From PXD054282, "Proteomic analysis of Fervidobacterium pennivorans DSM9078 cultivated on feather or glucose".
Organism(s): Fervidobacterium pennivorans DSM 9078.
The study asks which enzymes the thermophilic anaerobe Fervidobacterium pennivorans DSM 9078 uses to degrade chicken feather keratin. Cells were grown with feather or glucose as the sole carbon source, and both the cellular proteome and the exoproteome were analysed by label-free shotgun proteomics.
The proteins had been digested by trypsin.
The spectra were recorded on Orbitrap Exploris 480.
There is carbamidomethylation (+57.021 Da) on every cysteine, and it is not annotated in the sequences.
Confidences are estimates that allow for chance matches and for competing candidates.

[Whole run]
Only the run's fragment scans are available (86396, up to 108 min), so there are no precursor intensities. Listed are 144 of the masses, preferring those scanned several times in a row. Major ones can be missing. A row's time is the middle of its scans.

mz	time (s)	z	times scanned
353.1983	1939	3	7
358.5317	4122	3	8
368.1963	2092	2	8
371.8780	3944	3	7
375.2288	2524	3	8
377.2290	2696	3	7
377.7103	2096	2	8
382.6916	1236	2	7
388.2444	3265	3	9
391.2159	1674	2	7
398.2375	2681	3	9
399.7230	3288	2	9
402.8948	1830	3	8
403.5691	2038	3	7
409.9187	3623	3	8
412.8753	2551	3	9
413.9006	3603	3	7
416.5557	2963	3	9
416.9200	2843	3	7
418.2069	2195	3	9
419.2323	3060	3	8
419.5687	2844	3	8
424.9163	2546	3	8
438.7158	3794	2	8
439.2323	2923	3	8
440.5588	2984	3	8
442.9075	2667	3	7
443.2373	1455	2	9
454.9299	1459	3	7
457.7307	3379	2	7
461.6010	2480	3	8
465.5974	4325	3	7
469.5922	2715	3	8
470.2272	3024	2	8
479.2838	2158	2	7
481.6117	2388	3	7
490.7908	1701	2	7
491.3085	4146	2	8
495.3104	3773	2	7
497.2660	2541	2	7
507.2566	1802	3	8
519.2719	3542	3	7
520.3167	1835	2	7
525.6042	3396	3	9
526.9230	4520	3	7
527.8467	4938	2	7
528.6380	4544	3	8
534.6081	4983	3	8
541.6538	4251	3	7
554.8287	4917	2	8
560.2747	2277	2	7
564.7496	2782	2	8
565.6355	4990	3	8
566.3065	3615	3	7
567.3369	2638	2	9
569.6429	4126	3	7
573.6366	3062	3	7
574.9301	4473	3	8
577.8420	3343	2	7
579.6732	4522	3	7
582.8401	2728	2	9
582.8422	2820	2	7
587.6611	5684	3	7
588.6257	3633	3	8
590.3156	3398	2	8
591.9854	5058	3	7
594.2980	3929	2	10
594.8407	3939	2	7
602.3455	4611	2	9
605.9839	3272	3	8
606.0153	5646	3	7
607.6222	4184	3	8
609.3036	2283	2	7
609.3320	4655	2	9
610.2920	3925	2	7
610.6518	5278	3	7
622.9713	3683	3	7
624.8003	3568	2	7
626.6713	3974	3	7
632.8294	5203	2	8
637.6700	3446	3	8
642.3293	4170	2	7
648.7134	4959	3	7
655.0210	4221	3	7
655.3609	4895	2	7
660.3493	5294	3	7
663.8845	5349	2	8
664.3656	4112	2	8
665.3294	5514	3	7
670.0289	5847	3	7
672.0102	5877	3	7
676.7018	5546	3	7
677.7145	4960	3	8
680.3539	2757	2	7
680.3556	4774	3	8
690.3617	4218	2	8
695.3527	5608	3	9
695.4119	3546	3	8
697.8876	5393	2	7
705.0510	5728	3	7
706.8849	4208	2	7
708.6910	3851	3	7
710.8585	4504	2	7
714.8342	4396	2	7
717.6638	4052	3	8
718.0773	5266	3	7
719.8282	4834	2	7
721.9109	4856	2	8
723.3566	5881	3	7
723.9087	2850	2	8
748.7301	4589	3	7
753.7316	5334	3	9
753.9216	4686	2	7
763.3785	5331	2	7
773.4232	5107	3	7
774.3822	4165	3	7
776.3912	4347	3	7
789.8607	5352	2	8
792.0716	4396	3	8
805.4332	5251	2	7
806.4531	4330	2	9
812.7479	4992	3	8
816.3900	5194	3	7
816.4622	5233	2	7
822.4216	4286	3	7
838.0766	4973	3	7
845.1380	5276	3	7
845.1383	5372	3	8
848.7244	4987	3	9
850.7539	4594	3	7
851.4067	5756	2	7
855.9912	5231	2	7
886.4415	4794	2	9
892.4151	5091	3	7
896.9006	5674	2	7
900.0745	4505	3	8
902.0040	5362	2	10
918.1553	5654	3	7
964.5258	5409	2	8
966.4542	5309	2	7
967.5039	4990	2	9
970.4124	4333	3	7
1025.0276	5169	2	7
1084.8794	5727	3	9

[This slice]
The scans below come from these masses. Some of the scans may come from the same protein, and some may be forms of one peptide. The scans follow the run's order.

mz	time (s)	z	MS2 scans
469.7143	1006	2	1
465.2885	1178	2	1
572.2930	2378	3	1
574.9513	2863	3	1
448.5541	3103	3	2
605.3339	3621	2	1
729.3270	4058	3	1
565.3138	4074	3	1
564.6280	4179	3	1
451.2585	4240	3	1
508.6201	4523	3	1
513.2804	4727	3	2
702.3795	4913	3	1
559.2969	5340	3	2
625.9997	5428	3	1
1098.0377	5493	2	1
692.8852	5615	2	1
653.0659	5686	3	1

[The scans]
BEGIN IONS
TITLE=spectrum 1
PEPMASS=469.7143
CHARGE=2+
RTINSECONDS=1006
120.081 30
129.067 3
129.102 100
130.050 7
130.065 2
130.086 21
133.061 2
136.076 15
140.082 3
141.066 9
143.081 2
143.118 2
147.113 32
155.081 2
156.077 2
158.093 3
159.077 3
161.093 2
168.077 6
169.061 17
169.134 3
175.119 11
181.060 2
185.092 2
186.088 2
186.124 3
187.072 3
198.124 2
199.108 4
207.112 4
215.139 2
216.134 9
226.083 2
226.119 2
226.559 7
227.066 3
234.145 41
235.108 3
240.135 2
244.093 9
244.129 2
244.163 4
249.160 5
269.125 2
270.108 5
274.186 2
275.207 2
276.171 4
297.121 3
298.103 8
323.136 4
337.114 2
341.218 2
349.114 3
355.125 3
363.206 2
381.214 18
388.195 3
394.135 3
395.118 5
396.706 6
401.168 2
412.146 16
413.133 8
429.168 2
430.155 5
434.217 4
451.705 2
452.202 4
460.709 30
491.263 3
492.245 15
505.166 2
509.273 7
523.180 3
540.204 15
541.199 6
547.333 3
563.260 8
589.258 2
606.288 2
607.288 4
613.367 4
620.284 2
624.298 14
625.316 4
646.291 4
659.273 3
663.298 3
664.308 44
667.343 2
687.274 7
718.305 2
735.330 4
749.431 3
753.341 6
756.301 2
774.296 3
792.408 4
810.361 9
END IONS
Explained peaks: 147.113 -> y(1) +K; 234.145 -> y(2) +S; 381.214 -> y(3) +F; 509.273 -> y(4) +Q; 624.298 -> y(5) +D; 753.341 -> y(6) +E; 810.361 -> y(7) +G; 186.088 -> b(2) +QG; 430.155 -> b(4) +ED; 129.102 -> y(1)-H2O; 130.086 -> y(1)-NH3; 216.134 -> y(2)-H2O; 363.206 -> y(3)-H2O; 491.263 -> y(4)-H2O; 492.245 -> y(4)-NH3; 606.288 -> y(5)-H2O; 735.330 -> y(6)-H2O; 168.077 -> b(2)-H2O; 169.061 -> b(2)-NH3; 297.121 -> b(3)-H2O; 298.103 -> b(3)-NH3; 412.146 -> b(4)-H2O; 413.133 -> b(4)-NH3; 540.204 -> b(5)-H2O; 687.274 -> b(6)-H2O; 158.093 -> a(2); 460.709 -> prec-H2O^2; 159.077 -> int. GE-CO; 187.072 -> int. GE; 207.112 -> int. FS-CO; 235.108 -> int. FS; 244.093 -> int. DQ; 120.081 -> imm F
Proposed peptide: QGEDQFSK (very strong)

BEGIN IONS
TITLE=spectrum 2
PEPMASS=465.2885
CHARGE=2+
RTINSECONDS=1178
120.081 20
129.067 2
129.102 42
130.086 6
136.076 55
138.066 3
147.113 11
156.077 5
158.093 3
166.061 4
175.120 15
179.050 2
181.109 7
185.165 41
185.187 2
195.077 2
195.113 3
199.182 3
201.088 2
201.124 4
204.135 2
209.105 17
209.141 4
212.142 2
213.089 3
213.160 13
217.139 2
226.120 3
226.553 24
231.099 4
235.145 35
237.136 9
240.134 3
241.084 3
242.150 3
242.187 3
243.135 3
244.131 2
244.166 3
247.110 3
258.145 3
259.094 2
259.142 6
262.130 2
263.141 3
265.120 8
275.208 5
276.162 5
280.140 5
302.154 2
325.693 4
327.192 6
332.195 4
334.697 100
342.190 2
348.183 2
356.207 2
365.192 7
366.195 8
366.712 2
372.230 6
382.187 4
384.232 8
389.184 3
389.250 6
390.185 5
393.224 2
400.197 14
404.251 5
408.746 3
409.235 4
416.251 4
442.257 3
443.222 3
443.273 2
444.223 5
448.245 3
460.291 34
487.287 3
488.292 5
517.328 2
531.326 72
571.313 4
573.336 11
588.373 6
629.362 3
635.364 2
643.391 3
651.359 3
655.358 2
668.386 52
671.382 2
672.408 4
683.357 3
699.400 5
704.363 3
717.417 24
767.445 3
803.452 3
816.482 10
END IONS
Explained peaks: 147.113 -> y(1) +K; 404.251 -> y(3) +KE; 588.373 -> y(5) +AL; 717.417 -> y(6) +E; 816.482 -> y(7) +V; 408.746 -> y(7)^2; 213.160 -> b(2) +IV; 129.102 -> y(1)-H2O; 130.086 -> y(1)-NH3; 258.145 -> y(2)-H2O; 699.400 -> y(6)-H2O; 185.165 -> a(2)
Proposed peptide: IVEALKEK (strong)
Likely interfering peptide: YVHAALTR (2+), giving 175.120 -> y(1); 263.141 -> b(2); 389.250 -> y(3); 400.197 -> b(3); 460.291 -> y(4); 531.326 -> y(5); 655.358 -> b(6); 668.386 -> y(6)

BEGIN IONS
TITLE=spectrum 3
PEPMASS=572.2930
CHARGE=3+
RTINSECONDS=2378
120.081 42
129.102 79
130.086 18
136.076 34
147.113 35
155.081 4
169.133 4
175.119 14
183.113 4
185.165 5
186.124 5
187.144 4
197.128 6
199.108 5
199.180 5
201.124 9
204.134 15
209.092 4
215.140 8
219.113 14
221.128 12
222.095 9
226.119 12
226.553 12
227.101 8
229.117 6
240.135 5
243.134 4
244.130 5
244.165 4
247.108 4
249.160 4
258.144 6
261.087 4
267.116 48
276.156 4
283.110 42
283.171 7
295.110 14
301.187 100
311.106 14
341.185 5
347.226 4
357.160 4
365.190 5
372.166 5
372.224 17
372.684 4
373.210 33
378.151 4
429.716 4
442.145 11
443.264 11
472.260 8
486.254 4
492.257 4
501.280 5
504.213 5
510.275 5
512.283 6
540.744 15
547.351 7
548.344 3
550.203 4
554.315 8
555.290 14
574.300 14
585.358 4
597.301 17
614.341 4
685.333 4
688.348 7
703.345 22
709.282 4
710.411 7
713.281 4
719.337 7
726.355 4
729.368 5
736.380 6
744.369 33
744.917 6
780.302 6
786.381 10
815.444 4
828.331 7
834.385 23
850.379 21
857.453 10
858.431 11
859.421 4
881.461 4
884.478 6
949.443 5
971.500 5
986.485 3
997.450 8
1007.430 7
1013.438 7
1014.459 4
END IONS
Explained peaks: 147.113 -> y(1) +K; 276.156 -> y(2) +E; 373.210 -> y(3) +P; 510.275 -> y(4) +H; 597.301 -> y(5) +S; 744.369 -> y(6) +F; 372.684 -> y(6)^2; 857.453 -> y(7) +L; 986.485 -> y(8) +E; 736.380 -> y(12)^2; 244.130 -> b(2) +DK; 372.224 -> b(3) +K; 614.341 -> b(5) +EL; 729.368 -> b(6) +D; 365.190 -> b(6)^2; 858.431 -> b(7) +E; 429.716 -> b(7)^2; 971.500 -> b(8) +L; 486.254 -> b(8)^2; 129.102 -> y(1)-H2O; 130.086 -> y(1)-NH3; 258.144 -> y(2)-H2O; 492.257 -> y(4)-H2O; 726.355 -> y(6)-H2O; 226.119 -> b(2)-H2O; 227.101 -> b(2)-NH3; 372.166 -> int. FSH; 120.081 -> imm F
Proposed peptide: DKKELDELFSHPEK (very strong)
Likely interfering peptide: M(ox)YMEMAAPGK (2+), giving 204.134 -> y(2); 301.187 -> y(3); 311.106 -> b(2); 442.145 -> b(3); 443.264 -> y(5); 574.300 -> y(6); 703.345 -> y(7); 834.385 -> y(8); 997.450 -> y(9)

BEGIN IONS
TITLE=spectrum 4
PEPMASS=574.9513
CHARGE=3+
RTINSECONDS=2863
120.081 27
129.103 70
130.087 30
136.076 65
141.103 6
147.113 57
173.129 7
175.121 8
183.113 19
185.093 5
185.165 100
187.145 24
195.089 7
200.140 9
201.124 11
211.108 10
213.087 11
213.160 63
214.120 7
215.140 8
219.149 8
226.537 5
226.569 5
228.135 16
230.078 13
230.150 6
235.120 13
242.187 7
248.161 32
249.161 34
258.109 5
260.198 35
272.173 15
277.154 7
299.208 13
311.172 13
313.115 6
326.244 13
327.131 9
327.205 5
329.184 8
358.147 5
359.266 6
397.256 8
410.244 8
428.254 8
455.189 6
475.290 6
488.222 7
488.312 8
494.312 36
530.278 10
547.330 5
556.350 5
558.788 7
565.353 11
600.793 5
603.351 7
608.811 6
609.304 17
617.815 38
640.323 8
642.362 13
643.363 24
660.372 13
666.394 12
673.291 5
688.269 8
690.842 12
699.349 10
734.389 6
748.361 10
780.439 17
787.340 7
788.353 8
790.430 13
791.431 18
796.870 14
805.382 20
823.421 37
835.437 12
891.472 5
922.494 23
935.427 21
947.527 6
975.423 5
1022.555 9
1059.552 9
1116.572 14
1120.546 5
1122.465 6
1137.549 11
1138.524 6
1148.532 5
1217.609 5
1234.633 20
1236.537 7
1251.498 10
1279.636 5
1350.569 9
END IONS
Explained peaks: 147.113 -> y(1) +K; 260.198 -> y(2) +L; 359.266 -> y(3) +V; 488.312 -> y(4) +E; 823.421 -> y(7) +YGD; 922.494 -> y(8) +V; 1059.552 -> y(9) +H; 530.278 -> y(9)^2; 1116.572 -> y(10) +G; 558.788 -> y(10)^2; 1279.636 -> y(11) +Y; 640.323 -> y(11)^2; 690.842 -> y(12)^2 +T; 748.361 -> y(13)^2 +D; 805.382 -> y(14)^2 +N; 228.135 -> b(2) +IN; 129.103 -> y(1)-H2O; 130.087 -> y(1)-NH3; 242.187 -> y(2)-H2O; 796.870 -> y(14)-NH3^2; 211.108 -> b(2)-NH3; 200.140 -> a(2); 136.076 -> imm Y
Proposed peptide: INDTYGHVYGDEVLK (very strong)

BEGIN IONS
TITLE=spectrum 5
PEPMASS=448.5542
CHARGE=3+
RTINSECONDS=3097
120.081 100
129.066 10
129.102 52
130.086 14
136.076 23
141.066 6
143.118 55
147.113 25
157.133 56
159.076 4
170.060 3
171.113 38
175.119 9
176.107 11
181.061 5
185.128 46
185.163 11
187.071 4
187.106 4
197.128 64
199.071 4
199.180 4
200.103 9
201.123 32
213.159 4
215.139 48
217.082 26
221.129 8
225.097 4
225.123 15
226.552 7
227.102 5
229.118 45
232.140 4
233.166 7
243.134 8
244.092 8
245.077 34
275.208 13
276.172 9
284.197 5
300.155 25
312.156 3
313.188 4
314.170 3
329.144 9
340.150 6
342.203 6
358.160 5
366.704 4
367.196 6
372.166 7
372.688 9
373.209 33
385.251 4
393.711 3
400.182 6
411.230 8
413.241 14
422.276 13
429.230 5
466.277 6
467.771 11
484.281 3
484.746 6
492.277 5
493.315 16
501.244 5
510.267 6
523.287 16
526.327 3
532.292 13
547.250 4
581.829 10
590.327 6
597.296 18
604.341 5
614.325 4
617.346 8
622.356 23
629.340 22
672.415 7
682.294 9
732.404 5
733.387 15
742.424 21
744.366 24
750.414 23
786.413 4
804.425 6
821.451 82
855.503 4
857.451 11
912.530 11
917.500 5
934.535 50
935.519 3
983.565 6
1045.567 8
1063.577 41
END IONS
Compared with scan 3, this peptide measures about 371.22 Da lighter. Recurring here: scan 3's y(1), y(3), y(4), y(5), y(6), y(6)^2 and y(7). Moved by the same mass: scan 3's b(6) to 358.160 (b(3) here).
Explained peaks: 147.113 -> y(1) +K; 373.209 -> y(3) +PE; 187.106 -> y(3)^2; 510.267 -> y(4) +H; 597.296 -> y(5) +S; 744.366 -> y(6) +F; 372.688 -> y(6)^2; 857.451 -> y(7) +L; 429.230 -> y(7)^2; 243.134 -> b(2) +EL; 358.160 -> b(3) +D; 129.102 -> y(1)-H2O; 130.086 -> y(1)-NH3; 484.746 -> y(8)-H2O^2; 225.123 -> b(2)-H2O; 340.150 -> b(3)-H2O; 215.139 -> a(2); 372.166 -> int. FSH; 120.081 -> imm F
Proposed peptide: ELDELFSHPEK (very strong)

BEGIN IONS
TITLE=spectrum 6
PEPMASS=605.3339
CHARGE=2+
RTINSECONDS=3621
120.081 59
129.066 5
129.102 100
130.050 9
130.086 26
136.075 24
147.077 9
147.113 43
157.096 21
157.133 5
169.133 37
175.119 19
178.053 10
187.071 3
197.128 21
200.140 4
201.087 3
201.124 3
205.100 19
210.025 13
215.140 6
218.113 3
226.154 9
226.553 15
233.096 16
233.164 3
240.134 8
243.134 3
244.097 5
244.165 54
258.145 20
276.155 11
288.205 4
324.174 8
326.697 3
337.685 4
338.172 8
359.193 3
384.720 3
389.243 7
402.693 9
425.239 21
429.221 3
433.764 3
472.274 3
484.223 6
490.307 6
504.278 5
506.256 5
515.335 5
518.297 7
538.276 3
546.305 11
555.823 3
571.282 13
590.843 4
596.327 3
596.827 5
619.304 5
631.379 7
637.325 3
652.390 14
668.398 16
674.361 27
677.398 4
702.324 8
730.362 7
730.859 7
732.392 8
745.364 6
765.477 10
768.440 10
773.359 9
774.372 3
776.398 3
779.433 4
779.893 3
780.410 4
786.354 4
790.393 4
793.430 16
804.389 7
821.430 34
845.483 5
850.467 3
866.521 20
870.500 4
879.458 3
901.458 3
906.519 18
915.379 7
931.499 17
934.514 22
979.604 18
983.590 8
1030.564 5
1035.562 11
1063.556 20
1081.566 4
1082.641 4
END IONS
Explained peaks: 147.113 -> y(1) +K; 276.155 -> y(2) +E; 389.243 -> y(3) +L; 546.305 -> b(4); 674.361 -> b(5) +Q; 337.685 -> b(5)^2; 821.430 -> b(6) +F; 934.514 -> b(7) +L; 1063.556 -> b(8) +E; 129.102 -> y(1)-H2O; 130.086 -> y(1)-NH3; 258.145 -> y(2)-H2O; 518.297 -> y(4)-H2O; 324.174 -> y(5)-NH3^2; 793.430 -> a(6); 906.519 -> a(7); 1035.562 -> a(8); 596.327 -> prec-H2O^2; 596.827 -> prec-NH3^2; 120.081 -> imm F
Proposed peptide: RFLEQFLEK (very strong)

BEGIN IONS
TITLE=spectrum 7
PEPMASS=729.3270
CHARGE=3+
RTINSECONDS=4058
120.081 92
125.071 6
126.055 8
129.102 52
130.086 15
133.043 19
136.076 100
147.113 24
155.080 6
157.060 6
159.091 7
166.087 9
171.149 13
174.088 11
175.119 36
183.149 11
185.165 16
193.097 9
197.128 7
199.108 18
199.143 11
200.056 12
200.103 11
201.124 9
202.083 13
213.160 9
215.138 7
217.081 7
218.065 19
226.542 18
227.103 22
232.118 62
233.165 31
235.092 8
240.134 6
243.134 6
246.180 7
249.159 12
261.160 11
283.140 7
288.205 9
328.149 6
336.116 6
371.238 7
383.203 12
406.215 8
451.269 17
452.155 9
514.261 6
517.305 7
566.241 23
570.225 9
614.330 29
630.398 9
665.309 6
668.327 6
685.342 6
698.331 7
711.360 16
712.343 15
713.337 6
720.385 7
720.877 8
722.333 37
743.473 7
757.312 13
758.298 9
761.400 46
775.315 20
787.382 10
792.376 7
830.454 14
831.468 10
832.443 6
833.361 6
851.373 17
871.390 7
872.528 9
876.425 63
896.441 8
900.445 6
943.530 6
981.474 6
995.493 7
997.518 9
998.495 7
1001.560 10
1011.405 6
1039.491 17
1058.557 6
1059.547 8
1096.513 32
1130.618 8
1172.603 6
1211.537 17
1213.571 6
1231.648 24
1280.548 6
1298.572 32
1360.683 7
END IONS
Explained peaks: 175.119 -> y(1) +R; 288.205 -> y(2) +I; 451.269 -> y(3) +Y; 614.330 -> y(4) +Y; 761.400 -> y(5) +F; 876.425 -> y(6) +D; 1039.491 -> y(7) +Y; 1096.513 -> y(8) +G; 1211.537 -> y(9) +D; 1298.572 -> y(10) +S; 202.083 -> b(2) +NS; 775.315 -> b(7); 1280.548 -> y(10)-H2O; 757.312 -> b(7)-H2O; 758.298 -> b(7)-NH3; 871.390 -> b(8)-NH3; 174.088 -> a(2); 120.081 -> imm F; 136.076 -> imm Y
Proposed peptide: NSEKDNSLSDGYDFYYIR (very strong)
Likely interfering peptide: FLYLHGVIDNCEGVCCVK (3+), giving 147.113 -> y(1); 246.180 -> y(2); 261.160 -> b(2); 406.215 -> y(3); 566.241 -> y(4); 665.309 -> y(5); 722.333 -> y(6); 830.454 -> b(7); 851.373 -> y(7); 1011.405 -> y(8)

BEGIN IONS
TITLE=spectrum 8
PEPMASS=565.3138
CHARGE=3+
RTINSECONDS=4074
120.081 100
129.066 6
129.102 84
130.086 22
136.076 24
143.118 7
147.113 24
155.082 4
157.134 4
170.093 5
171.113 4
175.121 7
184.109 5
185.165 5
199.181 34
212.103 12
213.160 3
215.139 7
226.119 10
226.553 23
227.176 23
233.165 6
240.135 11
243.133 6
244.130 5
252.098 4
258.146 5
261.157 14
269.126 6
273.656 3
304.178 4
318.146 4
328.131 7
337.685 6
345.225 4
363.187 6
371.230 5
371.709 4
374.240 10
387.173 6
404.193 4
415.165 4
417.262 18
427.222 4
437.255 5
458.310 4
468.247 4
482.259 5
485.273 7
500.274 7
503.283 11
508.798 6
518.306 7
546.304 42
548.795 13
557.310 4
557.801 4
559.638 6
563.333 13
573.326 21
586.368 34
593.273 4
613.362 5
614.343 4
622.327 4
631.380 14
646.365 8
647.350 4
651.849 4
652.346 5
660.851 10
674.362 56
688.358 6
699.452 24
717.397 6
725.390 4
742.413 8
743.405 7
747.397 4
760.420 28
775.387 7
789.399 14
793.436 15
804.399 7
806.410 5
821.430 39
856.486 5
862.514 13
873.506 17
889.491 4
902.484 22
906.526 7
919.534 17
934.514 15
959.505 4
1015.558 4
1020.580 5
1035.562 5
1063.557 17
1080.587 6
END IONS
Relative to scan 6, this peptide measures about 484.27 Da heavier. Recurring here: scan 6's b(4), b(5), b(5)^2, b(6), b(7), b(8) and y(1). Moved by the same mass: scan 6's y(2) to 760.420 (y(6) here), y(3) to 873.506 (y(7) here).
Explained peaks: 147.113 -> y(1) +K; 261.157 -> y(2) +N; 374.240 -> y(3) +L; 503.283 -> y(4) +E; 631.380 -> y(5) +K; 760.420 -> y(6) +E; 873.506 -> y(7) +L; 437.255 -> y(7)^2; 1020.580 -> y(8) +F; 304.178 -> b(2) +RF; 417.262 -> b(3) +L; 546.304 -> b(4) +E; 273.656 -> b(4)^2; 674.362 -> b(5) +Q; 337.685 -> b(5)^2; 821.430 -> b(6) +F; 934.514 -> b(7) +L; 1063.557 -> b(8) +E; 660.851 -> b(10)^2 +KE; 717.397 -> b(11)^2 +L; 129.102 -> y(1)-H2O; 130.086 -> y(1)-NH3; 244.130 -> y(2)-NH3; 485.273 -> y(4)-H2O; 613.362 -> y(5)-H2O; 742.413 -> y(6)-H2O; 371.709 -> y(6)-H2O^2; 856.486 -> y(7)-NH3; 804.399 -> b(6)-NH3; 651.849 -> b(10)-H2O^2; 518.306 -> a(4); 646.365 -> a(5); 793.436 -> a(6); 906.526 -> a(7); 1035.562 -> a(8); 559.638 -> prec-NH3^3; 215.139 -> int. LE-CO; 240.135 -> int. EK-H2O; 243.133 -> int. LE; 258.146 -> int. EK; 371.230 -> int. LEK; 500.274 -> int. LEKE; 120.081 -> imm F; 652.346 -> b(10)-H2O^2 iso1
Proposed peptide: RFLEQFLEKELNK (very strong)
Likely interfering peptide: LLLTDPITDK (2+), giving 227.176 -> b(2); 363.187 -> y(3); 573.326 -> y(5); 789.399 -> y(7); 902.484 -> y(8)

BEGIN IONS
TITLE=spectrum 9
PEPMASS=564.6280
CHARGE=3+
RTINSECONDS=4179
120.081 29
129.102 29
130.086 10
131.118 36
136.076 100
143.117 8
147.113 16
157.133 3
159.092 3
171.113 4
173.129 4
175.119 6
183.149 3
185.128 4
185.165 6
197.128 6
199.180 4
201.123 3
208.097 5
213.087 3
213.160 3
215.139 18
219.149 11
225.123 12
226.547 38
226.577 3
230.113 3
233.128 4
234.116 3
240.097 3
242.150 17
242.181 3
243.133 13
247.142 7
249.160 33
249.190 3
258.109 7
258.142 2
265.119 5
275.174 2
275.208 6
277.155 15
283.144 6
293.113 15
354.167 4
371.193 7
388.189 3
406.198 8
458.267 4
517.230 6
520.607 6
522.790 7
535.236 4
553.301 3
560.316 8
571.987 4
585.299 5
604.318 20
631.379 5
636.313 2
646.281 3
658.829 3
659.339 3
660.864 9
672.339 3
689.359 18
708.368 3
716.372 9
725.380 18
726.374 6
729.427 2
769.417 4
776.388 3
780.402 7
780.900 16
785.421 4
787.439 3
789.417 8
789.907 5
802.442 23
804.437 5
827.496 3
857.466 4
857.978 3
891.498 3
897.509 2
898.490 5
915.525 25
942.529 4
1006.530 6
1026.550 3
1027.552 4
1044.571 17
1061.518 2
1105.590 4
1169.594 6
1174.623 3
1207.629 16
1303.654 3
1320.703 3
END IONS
Explained peaks: 147.113 -> y(1) +K; 275.208 -> y(2) +K; 631.379 -> y(5) +NEI; 891.498 -> y(7) +M(ox)I; 1006.530 -> y(8) +D; 1169.594 -> y(9) +Y; 585.299 -> y(9)^2; 658.829 -> y(10)^2 +F; 708.368 -> y(11)^2 +V; 277.155 -> b(2) +YL; 129.102 -> y(1)-H2O; 130.086 -> y(1)-NH3; 827.496 -> y(7)-CH4SO; 942.529 -> y(8)-CH4SO; 1105.590 -> y(9)-CH4SO; 553.301 -> y(9)-CH4SO^2; 249.160 -> a(2); 120.081 -> imm F; 136.076 -> imm Y
Proposed peptide: YLVFYDM(ox)INEIKK (very strong)
Likely interfering peptide: LQELYELIERQEK (3+), giving 242.150 -> b(2); 371.193 -> b(3); 560.316 -> y(4); 689.359 -> y(5); 776.388 -> b(6); 802.442 -> y(6); 915.525 -> y(7); 1044.571 -> y(8); 1207.629 -> y(9)

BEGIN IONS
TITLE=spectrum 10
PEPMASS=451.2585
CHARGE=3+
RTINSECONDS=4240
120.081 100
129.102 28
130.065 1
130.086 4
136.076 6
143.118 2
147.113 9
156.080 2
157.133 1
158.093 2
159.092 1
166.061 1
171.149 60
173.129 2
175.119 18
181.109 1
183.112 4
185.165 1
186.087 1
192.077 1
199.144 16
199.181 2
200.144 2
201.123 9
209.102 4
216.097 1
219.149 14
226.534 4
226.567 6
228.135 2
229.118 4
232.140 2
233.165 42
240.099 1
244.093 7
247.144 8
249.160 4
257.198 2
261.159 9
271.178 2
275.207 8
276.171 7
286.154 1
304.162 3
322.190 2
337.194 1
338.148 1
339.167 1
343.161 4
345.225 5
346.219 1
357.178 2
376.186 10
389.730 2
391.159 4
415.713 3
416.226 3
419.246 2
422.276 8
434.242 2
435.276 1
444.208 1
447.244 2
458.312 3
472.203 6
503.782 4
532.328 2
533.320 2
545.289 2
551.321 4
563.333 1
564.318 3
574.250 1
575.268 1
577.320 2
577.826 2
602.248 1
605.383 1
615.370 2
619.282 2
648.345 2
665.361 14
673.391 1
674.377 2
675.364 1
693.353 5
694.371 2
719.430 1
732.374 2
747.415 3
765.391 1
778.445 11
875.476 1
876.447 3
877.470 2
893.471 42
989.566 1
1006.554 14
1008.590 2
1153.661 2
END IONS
Explained peaks: 147.113 -> y(1) +K; 275.207 -> y(2) +K; 422.276 -> y(3) +F; 551.321 -> y(4) +E; 665.361 -> y(5) +N; 778.445 -> y(6) +I; 389.730 -> y(6)^2; 893.471 -> y(7) +D; 447.244 -> y(7)^2; 1006.554 -> y(8) +L; 503.782 -> y(8)^2; 577.320 -> y(9)^2 +F; 199.144 -> b(2) +VV; 129.102 -> y(1)-H2O; 130.086 -> y(1)-NH3; 257.198 -> y(2)-H2O; 876.447 -> y(7)-NH3; 171.149 -> a(2); 201.123 -> int. LD-CO; 216.097 -> int. NE-CO; 219.149 -> int. VF-CO; 228.135 -> int. IN; 229.118 -> int. LD; 233.165 -> int. FL-CO; 244.093 -> int. NE; 247.144 -> int. VF; 261.159 -> int. FL; 276.171 -> int. FK; 339.167 -> int. INE-H2O; 343.161 -> int. DIN; 357.178 -> int. INE; 376.186 -> int. FLD; 391.159 -> int. NEF; 472.203 -> int. DINE; 120.081 -> imm F; 577.826 -> y(9)^2 iso1
Proposed peptide: VVFLDINEFKK (very strong)

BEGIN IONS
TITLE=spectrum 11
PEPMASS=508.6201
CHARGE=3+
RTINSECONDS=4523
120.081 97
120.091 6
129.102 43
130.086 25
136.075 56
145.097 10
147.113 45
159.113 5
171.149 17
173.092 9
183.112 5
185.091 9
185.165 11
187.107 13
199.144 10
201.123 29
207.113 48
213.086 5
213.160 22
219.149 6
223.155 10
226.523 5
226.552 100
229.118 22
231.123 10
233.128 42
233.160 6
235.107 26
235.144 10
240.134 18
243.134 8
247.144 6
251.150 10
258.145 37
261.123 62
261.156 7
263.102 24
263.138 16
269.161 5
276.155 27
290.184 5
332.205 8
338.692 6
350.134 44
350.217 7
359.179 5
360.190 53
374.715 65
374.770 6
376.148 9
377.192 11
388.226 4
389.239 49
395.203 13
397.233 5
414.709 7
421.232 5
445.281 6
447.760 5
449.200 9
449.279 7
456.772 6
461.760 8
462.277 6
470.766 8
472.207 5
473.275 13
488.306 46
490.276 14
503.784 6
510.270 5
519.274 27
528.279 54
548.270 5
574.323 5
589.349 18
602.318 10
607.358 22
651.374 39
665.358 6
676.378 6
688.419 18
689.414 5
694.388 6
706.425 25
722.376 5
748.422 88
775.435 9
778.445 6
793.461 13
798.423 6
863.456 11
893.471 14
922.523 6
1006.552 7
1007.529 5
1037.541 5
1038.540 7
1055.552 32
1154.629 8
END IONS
Compared with scan 10, this peptide measures about 172.08 Da heavier. The peaks in common include that scan's y(1), y(5), y(6), y(7), y(8) and y(8)^2.
Explained peaks: 147.113 -> y(1) +K; 665.358 -> y(5); 778.445 -> y(6) +I; 893.471 -> y(7) +D; 1006.552 -> y(8) +L; 503.784 -> y(8)^2; 676.378 -> y(11)^2 +VVF; 173.092 -> b(2) +AT; 129.102 -> y(1)-H2O; 130.086 -> y(1)-NH3; 145.097 -> a(2); 120.081 -> imm F
Proposed peptide: ATVVFLDINEFKK (moderate)

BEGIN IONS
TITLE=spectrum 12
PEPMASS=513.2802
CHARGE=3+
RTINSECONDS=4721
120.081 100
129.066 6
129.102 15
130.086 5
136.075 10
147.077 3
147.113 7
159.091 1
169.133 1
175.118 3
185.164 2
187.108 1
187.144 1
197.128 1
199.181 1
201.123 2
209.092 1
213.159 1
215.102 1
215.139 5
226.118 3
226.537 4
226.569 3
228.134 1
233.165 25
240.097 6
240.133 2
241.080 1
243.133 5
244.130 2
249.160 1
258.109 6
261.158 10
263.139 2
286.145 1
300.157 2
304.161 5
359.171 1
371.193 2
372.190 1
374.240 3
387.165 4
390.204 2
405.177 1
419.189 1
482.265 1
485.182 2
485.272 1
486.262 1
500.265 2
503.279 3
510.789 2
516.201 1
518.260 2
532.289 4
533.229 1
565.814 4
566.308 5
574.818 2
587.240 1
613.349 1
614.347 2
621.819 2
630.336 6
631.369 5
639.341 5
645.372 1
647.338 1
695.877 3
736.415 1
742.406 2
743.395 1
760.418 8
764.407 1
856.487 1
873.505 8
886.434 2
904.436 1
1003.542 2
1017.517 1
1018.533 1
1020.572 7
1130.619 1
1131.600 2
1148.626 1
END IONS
Against scan 8, the neutral mass is about 156.10 Da lighter. The peaks in common include that scan's y(1), y(3), y(4), y(5), y(6), y(7) and y(8). Shifted by that mass, divided by the ion's charge: scan 8's b(3) to 261.158 (b(2) here), b(4) to 390.204 (b(3) here), b(5) to 518.260 (b(4) here), b(11)^2 to 639.341 (b(10)^2 here).
Explained peaks: 147.113 -> y(1) +K; 374.240 -> y(3) +LN; 503.279 -> y(4) +E; 631.369 -> y(5) +K; 760.418 -> y(6) +E; 873.505 -> y(7) +L; 1020.572 -> y(8) +F; 510.789 -> y(8)^2; 1148.626 -> y(9) +Q; 574.818 -> y(9)^2; 695.877 -> y(11)^2 +LE; 261.158 -> b(2) +FL; 390.204 -> b(3) +E; 518.260 -> b(4) +Q; 639.341 -> b(10)^2; 129.102 -> y(1)-H2O; 130.086 -> y(1)-NH3; 244.130 -> y(2)-NH3; 485.272 -> y(4)-H2O; 614.347 -> y(5)-NH3; 742.406 -> y(6)-H2O; 743.395 -> y(6)-NH3; 1003.542 -> y(8)-NH3; 1130.619 -> y(9)-H2O; 1131.600 -> y(9)-NH3; 565.814 -> y(9)-H2O^2; 566.308 -> y(9)-NH3^2; 372.190 -> b(3)-H2O; 1018.533 -> b(8)-NH3; 630.336 -> b(10)-H2O^2; 233.165 -> a(2); 215.139 -> int. LE-CO; 228.134 -> int. LN; 240.097 -> int. EQ-H2O; 243.133 -> int. LE; 258.109 -> int. EQ; 371.193 -> int. LEQ; 387.165 -> int. EQF-H2O; 405.177 -> int. EQF; 120.081 -> imm F
Proposed peptide: FLEQFLEKELNK (very strong)

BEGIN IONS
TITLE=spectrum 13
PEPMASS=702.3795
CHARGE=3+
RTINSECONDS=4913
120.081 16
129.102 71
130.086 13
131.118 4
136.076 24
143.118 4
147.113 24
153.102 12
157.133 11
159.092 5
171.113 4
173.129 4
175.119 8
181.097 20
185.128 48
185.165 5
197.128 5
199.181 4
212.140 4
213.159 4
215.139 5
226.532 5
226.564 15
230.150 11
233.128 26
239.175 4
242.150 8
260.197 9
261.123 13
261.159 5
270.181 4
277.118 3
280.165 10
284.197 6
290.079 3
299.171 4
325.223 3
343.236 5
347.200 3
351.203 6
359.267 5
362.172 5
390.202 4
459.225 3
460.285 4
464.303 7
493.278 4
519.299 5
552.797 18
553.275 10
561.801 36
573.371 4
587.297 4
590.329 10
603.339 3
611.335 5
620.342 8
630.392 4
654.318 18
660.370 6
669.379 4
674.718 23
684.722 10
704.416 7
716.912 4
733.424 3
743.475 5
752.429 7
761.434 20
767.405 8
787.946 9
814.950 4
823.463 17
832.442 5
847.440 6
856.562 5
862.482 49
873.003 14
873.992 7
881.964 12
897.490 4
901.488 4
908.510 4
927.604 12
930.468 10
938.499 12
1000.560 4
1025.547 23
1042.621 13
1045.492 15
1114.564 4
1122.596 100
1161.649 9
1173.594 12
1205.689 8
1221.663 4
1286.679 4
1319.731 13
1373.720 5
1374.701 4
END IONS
Explained peaks: 175.119 -> y(1) +R; 553.275 -> y(5); 654.318 -> y(6) +T; 767.405 -> y(7) +L; 930.468 -> y(8) +Y; 1045.492 -> y(9) +D; 1173.594 -> y(10) +K; 587.297 -> y(10)^2; 1286.679 -> y(11) +I; 1373.720 -> y(12) +S; 881.964 -> y(15)^2 +FEL; 938.499 -> y(16)^2 +L; 230.150 -> b(2) +TK; 343.236 -> b(3) +L; 212.140 -> b(2)-H2O; 325.223 -> b(3)-H2O; 1042.621 -> b(9)-H2O; 832.442 -> b(15)-NH3^2; 120.081 -> imm F; 136.076 -> imm Y
Proposed peptide: TKLFELSIKDYLTGAYSR (very strong)

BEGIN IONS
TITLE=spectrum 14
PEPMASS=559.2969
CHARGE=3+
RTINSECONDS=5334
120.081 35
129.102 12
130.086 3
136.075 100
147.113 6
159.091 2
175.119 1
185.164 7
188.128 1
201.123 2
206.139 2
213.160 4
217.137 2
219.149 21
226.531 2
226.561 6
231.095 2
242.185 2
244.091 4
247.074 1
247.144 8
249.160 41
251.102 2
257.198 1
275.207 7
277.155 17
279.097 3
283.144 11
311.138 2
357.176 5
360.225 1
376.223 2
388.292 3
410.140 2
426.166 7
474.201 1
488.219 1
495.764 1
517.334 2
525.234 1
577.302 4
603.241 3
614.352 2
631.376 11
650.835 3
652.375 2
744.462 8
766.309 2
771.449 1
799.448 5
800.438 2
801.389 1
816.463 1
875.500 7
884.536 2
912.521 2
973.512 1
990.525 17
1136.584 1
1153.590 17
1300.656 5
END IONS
Against scan 9, the neutral mass is about 15.99 Da lighter. Recurring here: scan 9's b(2), y(1), y(2) and y(5). Moved by the same mass, divided by the ion's charge: scan 9's y(7) to 875.500, y(8) to 990.525, y(9) to 1153.590, y(9)^2 to 577.302, y(10)^2 to 650.835.
Explained peaks: 147.113 -> y(1) +K; 275.207 -> y(2) +K; 388.292 -> y(3) +I; 517.334 -> y(4) +E; 631.376 -> y(5) +N; 744.462 -> y(6) +I; 875.500 -> y(7) +M; 990.525 -> y(8) +D; 495.764 -> y(8)^2; 1153.590 -> y(9) +Y; 577.302 -> y(9)^2; 1300.656 -> y(10) +F; 650.835 -> y(10)^2; 277.155 -> b(2) +YL; 376.223 -> b(3) +V; 129.102 -> y(1)-H2O; 130.086 -> y(1)-NH3; 257.198 -> y(2)-H2O; 614.352 -> y(5)-NH3; 249.160 -> a(2); 185.164 -> int. LV-CO; 213.160 -> int. LV; 219.149 -> int. VF-CO; 242.185 -> int. IK; 244.091 -> int. NE; 247.074 -> int. DM; 247.144 -> int. VF; 251.102 -> int. YD-CO; 279.097 -> int. YD; 283.144 -> int. FY-CO; 311.138 -> int. FY; 357.176 -> int. INE; 360.225 -> int. LVF; 410.140 -> int. YDM; 426.166 -> int. FYD; 474.201 -> int. DMIN; 488.219 -> int. MINE; 525.234 -> int. VFYD; 120.081 -> imm F; 136.075 -> imm Y
Proposed peptide: YLVFYDMINEIKK (very strong)

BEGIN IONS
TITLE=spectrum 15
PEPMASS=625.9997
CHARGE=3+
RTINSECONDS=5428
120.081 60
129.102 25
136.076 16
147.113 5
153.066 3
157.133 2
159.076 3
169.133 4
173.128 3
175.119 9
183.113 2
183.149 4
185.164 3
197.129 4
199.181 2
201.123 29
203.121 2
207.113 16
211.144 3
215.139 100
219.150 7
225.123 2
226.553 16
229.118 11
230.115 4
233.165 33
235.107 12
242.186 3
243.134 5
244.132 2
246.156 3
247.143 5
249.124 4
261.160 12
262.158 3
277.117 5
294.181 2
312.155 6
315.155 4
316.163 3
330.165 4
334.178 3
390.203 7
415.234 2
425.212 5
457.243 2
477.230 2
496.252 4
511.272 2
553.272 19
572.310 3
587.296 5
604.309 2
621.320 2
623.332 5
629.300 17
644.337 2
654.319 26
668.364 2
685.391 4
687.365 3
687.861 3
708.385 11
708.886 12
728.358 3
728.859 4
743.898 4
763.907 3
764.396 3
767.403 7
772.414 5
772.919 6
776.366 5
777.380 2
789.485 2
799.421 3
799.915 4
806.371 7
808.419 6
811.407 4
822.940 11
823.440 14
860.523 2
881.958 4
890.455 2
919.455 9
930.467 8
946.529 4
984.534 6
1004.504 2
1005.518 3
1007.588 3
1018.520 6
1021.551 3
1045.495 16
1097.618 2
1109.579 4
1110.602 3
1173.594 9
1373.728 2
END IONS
Against scan 13, this peptide measures about 229.14 Da lighter. Recurring here: that scan's y(5), y(6), y(7), y(8), y(9), y(10), y(10)^2 and y(15)^2.
Explained peaks: 175.119 -> y(1) +R; 425.212 -> y(3) +YS; 496.252 -> y(4) +A; 553.272 -> y(5) +G; 654.319 -> y(6) +T; 767.403 -> y(7) +L; 930.467 -> y(8) +Y; 1045.495 -> y(9) +D; 1173.594 -> y(10) +K; 587.296 -> y(10)^2; 687.365 -> y(12)^2 +SI; 743.898 -> y(13)^2 +L; 808.419 -> y(14)^2 +E; 881.958 -> y(15)^2 +F; 261.160 -> b(2) +LF; 390.203 -> b(3) +E; 946.529 -> b(8); 1109.579 -> b(9) +Y; 799.915 -> y(14)-NH3^2; 572.310 -> b(5)-H2O; 685.391 -> b(6)-H2O; 233.165 -> a(2); 230.115 -> int. TGA; 312.155 -> int. ELS-H2O; 330.165 -> int. ELS; 477.230 -> int. FELS; 120.081 -> imm F; 136.076 -> imm Y; 687.861 -> y(12)^2 iso1
Proposed peptide: LFELSIKDYLTGAYSR (very strong)
Likely interfering peptide: SFVISDFYFK (2+), giving 147.113 -> y(1); 235.107 -> b(2); 294.181 -> y(2); 334.178 -> b(3); 457.243 -> y(3); 604.309 -> y(4); 806.371 -> y(6); 919.455 -> y(7); 1018.520 -> y(8)

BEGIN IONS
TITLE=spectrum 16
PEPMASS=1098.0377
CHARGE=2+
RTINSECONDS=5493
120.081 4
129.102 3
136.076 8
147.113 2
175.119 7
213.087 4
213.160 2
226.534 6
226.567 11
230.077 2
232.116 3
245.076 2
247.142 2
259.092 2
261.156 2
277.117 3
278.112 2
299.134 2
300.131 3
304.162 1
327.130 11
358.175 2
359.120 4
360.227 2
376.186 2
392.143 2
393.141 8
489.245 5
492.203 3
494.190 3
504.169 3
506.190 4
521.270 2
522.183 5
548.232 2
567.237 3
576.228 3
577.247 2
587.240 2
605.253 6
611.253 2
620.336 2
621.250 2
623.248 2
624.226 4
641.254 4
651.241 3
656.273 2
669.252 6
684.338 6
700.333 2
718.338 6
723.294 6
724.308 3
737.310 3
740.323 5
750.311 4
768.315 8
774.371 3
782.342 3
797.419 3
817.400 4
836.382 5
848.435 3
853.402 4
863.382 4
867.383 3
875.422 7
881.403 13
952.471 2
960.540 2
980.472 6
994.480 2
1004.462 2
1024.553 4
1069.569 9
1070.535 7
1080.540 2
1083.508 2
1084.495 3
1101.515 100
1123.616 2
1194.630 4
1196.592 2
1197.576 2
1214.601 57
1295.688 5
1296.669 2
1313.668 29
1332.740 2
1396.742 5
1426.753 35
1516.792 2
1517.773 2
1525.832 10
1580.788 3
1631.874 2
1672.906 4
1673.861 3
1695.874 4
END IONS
Explained peaks: 175.119 -> y(1) +R; 304.162 -> y(2) +E; 489.245 -> y(4) +NA; 774.371 -> y(7) +GVE; 875.422 -> y(8) +T; 1004.462 -> y(9) +E; 1101.515 -> y(10) +P; 1214.601 -> y(11) +L; 1313.668 -> y(12) +V; 1426.753 -> y(13) +L; 1525.832 -> y(14) +V; 1672.906 -> y(15) +F; 278.112 -> b(3) +YGG; 393.141 -> b(4) +D; 522.183 -> b(5) +E; 669.252 -> b(6) +F; 768.315 -> b(7) +V; 881.403 -> b(8) +L; 980.472 -> b(9) +V; 358.175 -> y(3)-NH3; 700.333 -> y(6)-NH3; 1083.508 -> y(10)-H2O; 1084.495 -> y(10)-NH3; 1196.592 -> y(11)-H2O; 1197.576 -> y(11)-NH3; 504.169 -> b(5)-H2O; 651.241 -> b(6)-H2O; 750.311 -> b(7)-H2O; 494.190 -> a(5); 641.254 -> a(6); 740.323 -> a(7); 952.471 -> a(9); 213.160 -> int. VL; 230.077 -> int. GGD; 245.076 -> int. DE; 247.142 -> int. FV; 277.117 -> int. EF; 359.120 -> int. GGDE; 360.227 -> int. FVL; 376.186 -> int. EFV; 392.143 -> int. DEF; 120.081 -> imm F; 136.076 -> imm Y
Proposed peptide: YGGDEFVLVLPETGVENAER with an M+1 precursor (very strong)

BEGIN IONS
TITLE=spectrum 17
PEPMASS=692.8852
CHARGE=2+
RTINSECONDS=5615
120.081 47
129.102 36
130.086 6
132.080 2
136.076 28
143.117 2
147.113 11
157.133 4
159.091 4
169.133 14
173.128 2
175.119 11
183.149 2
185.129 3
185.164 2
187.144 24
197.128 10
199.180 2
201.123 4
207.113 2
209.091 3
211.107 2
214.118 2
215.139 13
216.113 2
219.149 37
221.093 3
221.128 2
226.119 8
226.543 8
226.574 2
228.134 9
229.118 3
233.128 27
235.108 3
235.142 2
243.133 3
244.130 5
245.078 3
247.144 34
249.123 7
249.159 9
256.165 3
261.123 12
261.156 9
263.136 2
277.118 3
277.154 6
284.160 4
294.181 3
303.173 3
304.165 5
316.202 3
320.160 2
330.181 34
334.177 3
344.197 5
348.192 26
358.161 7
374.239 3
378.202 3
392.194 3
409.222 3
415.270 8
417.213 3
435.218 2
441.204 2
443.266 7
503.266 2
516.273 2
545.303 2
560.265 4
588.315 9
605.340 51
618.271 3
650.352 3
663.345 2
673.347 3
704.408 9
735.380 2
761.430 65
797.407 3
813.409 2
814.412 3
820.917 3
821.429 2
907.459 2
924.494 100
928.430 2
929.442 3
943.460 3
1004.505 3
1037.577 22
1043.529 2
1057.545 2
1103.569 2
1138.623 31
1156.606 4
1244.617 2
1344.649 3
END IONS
Explained peaks: 175.119 -> y(1) +R; 409.222 -> y(3) +SF; 605.340 -> y(5) +PV; 704.408 -> y(6) +V; 761.430 -> y(7) +G; 924.494 -> y(8) +Y; 1037.577 -> y(9) +I; 1138.623 -> y(10) +T; 247.144 -> b(2) +VF; 348.192 -> b(3) +T; 392.194 -> y(3)-NH3; 588.315 -> y(5)-NH3; 344.197 -> y(6)-NH3^2; 907.459 -> y(8)-NH3; 330.181 -> b(3)-H2O; 443.266 -> b(4)-H2O; 663.345 -> b(6)-H2O; 219.149 -> a(2); 169.133 -> int. VP-CO; 187.144 -> int. TI-CO; 197.128 -> int. VP; 207.113 -> int. SF-CO; 215.139 -> int. TI; 221.093 -> int. YG; 221.128 -> int. FT-CO; 235.108 -> int. SF; 249.123 -> int. FT; 249.159 -> int. IY-CO; 277.154 -> int. IY; 284.160 -> int. PVS; 320.160 -> int. YGV; 334.177 -> int. IYG; 378.202 -> int. TIY; 417.213 -> int. YGVP; 120.081 -> imm F; 136.076 -> imm Y
Proposed peptide: VFTIYGVPVSFR (very strong)

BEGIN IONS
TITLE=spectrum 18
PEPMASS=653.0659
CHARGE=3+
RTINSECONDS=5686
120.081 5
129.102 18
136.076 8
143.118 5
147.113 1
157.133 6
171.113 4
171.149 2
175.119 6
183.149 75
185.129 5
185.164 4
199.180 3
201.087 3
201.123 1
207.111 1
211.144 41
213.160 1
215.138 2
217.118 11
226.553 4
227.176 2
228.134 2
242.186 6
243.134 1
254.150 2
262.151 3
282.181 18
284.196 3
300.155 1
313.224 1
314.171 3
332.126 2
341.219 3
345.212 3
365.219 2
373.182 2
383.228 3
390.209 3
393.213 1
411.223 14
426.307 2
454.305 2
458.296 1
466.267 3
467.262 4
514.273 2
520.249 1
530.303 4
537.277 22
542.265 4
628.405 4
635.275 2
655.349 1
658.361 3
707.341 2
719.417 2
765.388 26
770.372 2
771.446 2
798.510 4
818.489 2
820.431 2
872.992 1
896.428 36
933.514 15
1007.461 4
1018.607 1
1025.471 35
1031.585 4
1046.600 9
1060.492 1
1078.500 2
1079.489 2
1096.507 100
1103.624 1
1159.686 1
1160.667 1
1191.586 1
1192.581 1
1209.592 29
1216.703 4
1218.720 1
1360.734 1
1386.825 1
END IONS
Explained peaks: 217.118 -> y(2) +PT; 345.212 -> y(3) +K; 458.296 -> y(4) +L; 628.405 -> y(6) +GI; 798.510 -> y(8) +GI; 227.176 -> b(2) +IL; 719.417 -> b(7); 818.489 -> b(8) +V; 933.514 -> b(9) +D; 467.262 -> b(9)^2; 1046.600 -> b(10) +I; 1159.686 -> b(11) +I; 1216.703 -> b(12) +G; 1386.825 -> b(14) +IG; 199.180 -> a(2); 1018.607 -> a(10)
Proposed peptide: ILANHGLVDIIGIGILKPT (strong)

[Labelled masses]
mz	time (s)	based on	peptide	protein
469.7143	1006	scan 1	QGEDQFSK	Diguanylate cyclase (GGDEF) domain-containing protein (H9UD39)
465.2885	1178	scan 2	IVEALKEK	Diguanylate cyclase (GGDEF) domain-containing protein (H9UD39)
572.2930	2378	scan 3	DKKELDELFSHPEK	Diguanylate cyclase (GGDEF) domain-containing protein (H9UD39)
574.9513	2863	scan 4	INDTYGHVYGDEVLK	Diguanylate cyclase (GGDEF) domain-containing protein (H9UD39)
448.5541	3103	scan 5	ELDELFSHPEK	Diguanylate cyclase (GGDEF) domain-containing protein (H9UD39)
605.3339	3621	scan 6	RFLEQFLEK	Diguanylate cyclase (GGDEF) domain-containing protein (H9UD39)
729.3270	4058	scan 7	NSEKDNSLSDGYDFYYIR	Diguanylate cyclase (GGDEF) domain-containing protein (H9UD39)
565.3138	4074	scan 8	RFLEQFLEKELNK	Diguanylate cyclase (GGDEF) domain-containing protein (H9UD39)
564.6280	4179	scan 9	YLVFYDM(ox)INEIKK	Diguanylate cyclase (GGDEF) domain-containing protein (H9UD39)
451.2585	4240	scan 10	VVFLDINEFKK	Diguanylate cyclase (GGDEF) domain-containing protein (H9UD39)
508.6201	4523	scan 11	ATVVFLDINEFKK (uncertain)	Diguanylate cyclase (GGDEF) domain-containing protein (H9UD39), if the peptide is right
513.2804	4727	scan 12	FLEQFLEKELNK	Diguanylate cyclase (GGDEF) domain-containing protein (H9UD39)
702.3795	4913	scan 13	TKLFELSIKDYLTGAYSR	Diguanylate cyclase (GGDEF) domain-containing protein (H9UD39)
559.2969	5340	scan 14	YLVFYDMINEIKK	Diguanylate cyclase (GGDEF) domain-containing protein (H9UD39)
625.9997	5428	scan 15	LFELSIKDYLTGAYSR	Diguanylate cyclase (GGDEF) domain-containing protein (H9UD39)
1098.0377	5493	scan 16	YGGDEFVLVLPETGVENAER with an M+1 precursor	Diguanylate cyclase (GGDEF) domain-containing protein (H9UD39)
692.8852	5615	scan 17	VFTIYGVPVSFR	Diguanylate cyclase (GGDEF) domain-containing protein (H9UD39)
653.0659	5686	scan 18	ILANHGLVDIIGIGILKPT	Diguanylate cyclase (GGDEF) domain-containing protein (H9UD39)

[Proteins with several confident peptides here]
- Scans 1, 2, 3, 4, 5, 6, 7, 8, 9, 10, 12, 13, 14, 15, 16, 17 and 18: 16 peptides of Diguanylate cyclase (GGDEF) domain-containing protein (Ferpe_1355, H9UD39). These scans cover residues 84-110, 194-212, 255-272, 278-289, 301-308, 339-369, 379-404, 423-442 and 447-454 of its 493 residues. Scan 11 may belong here too.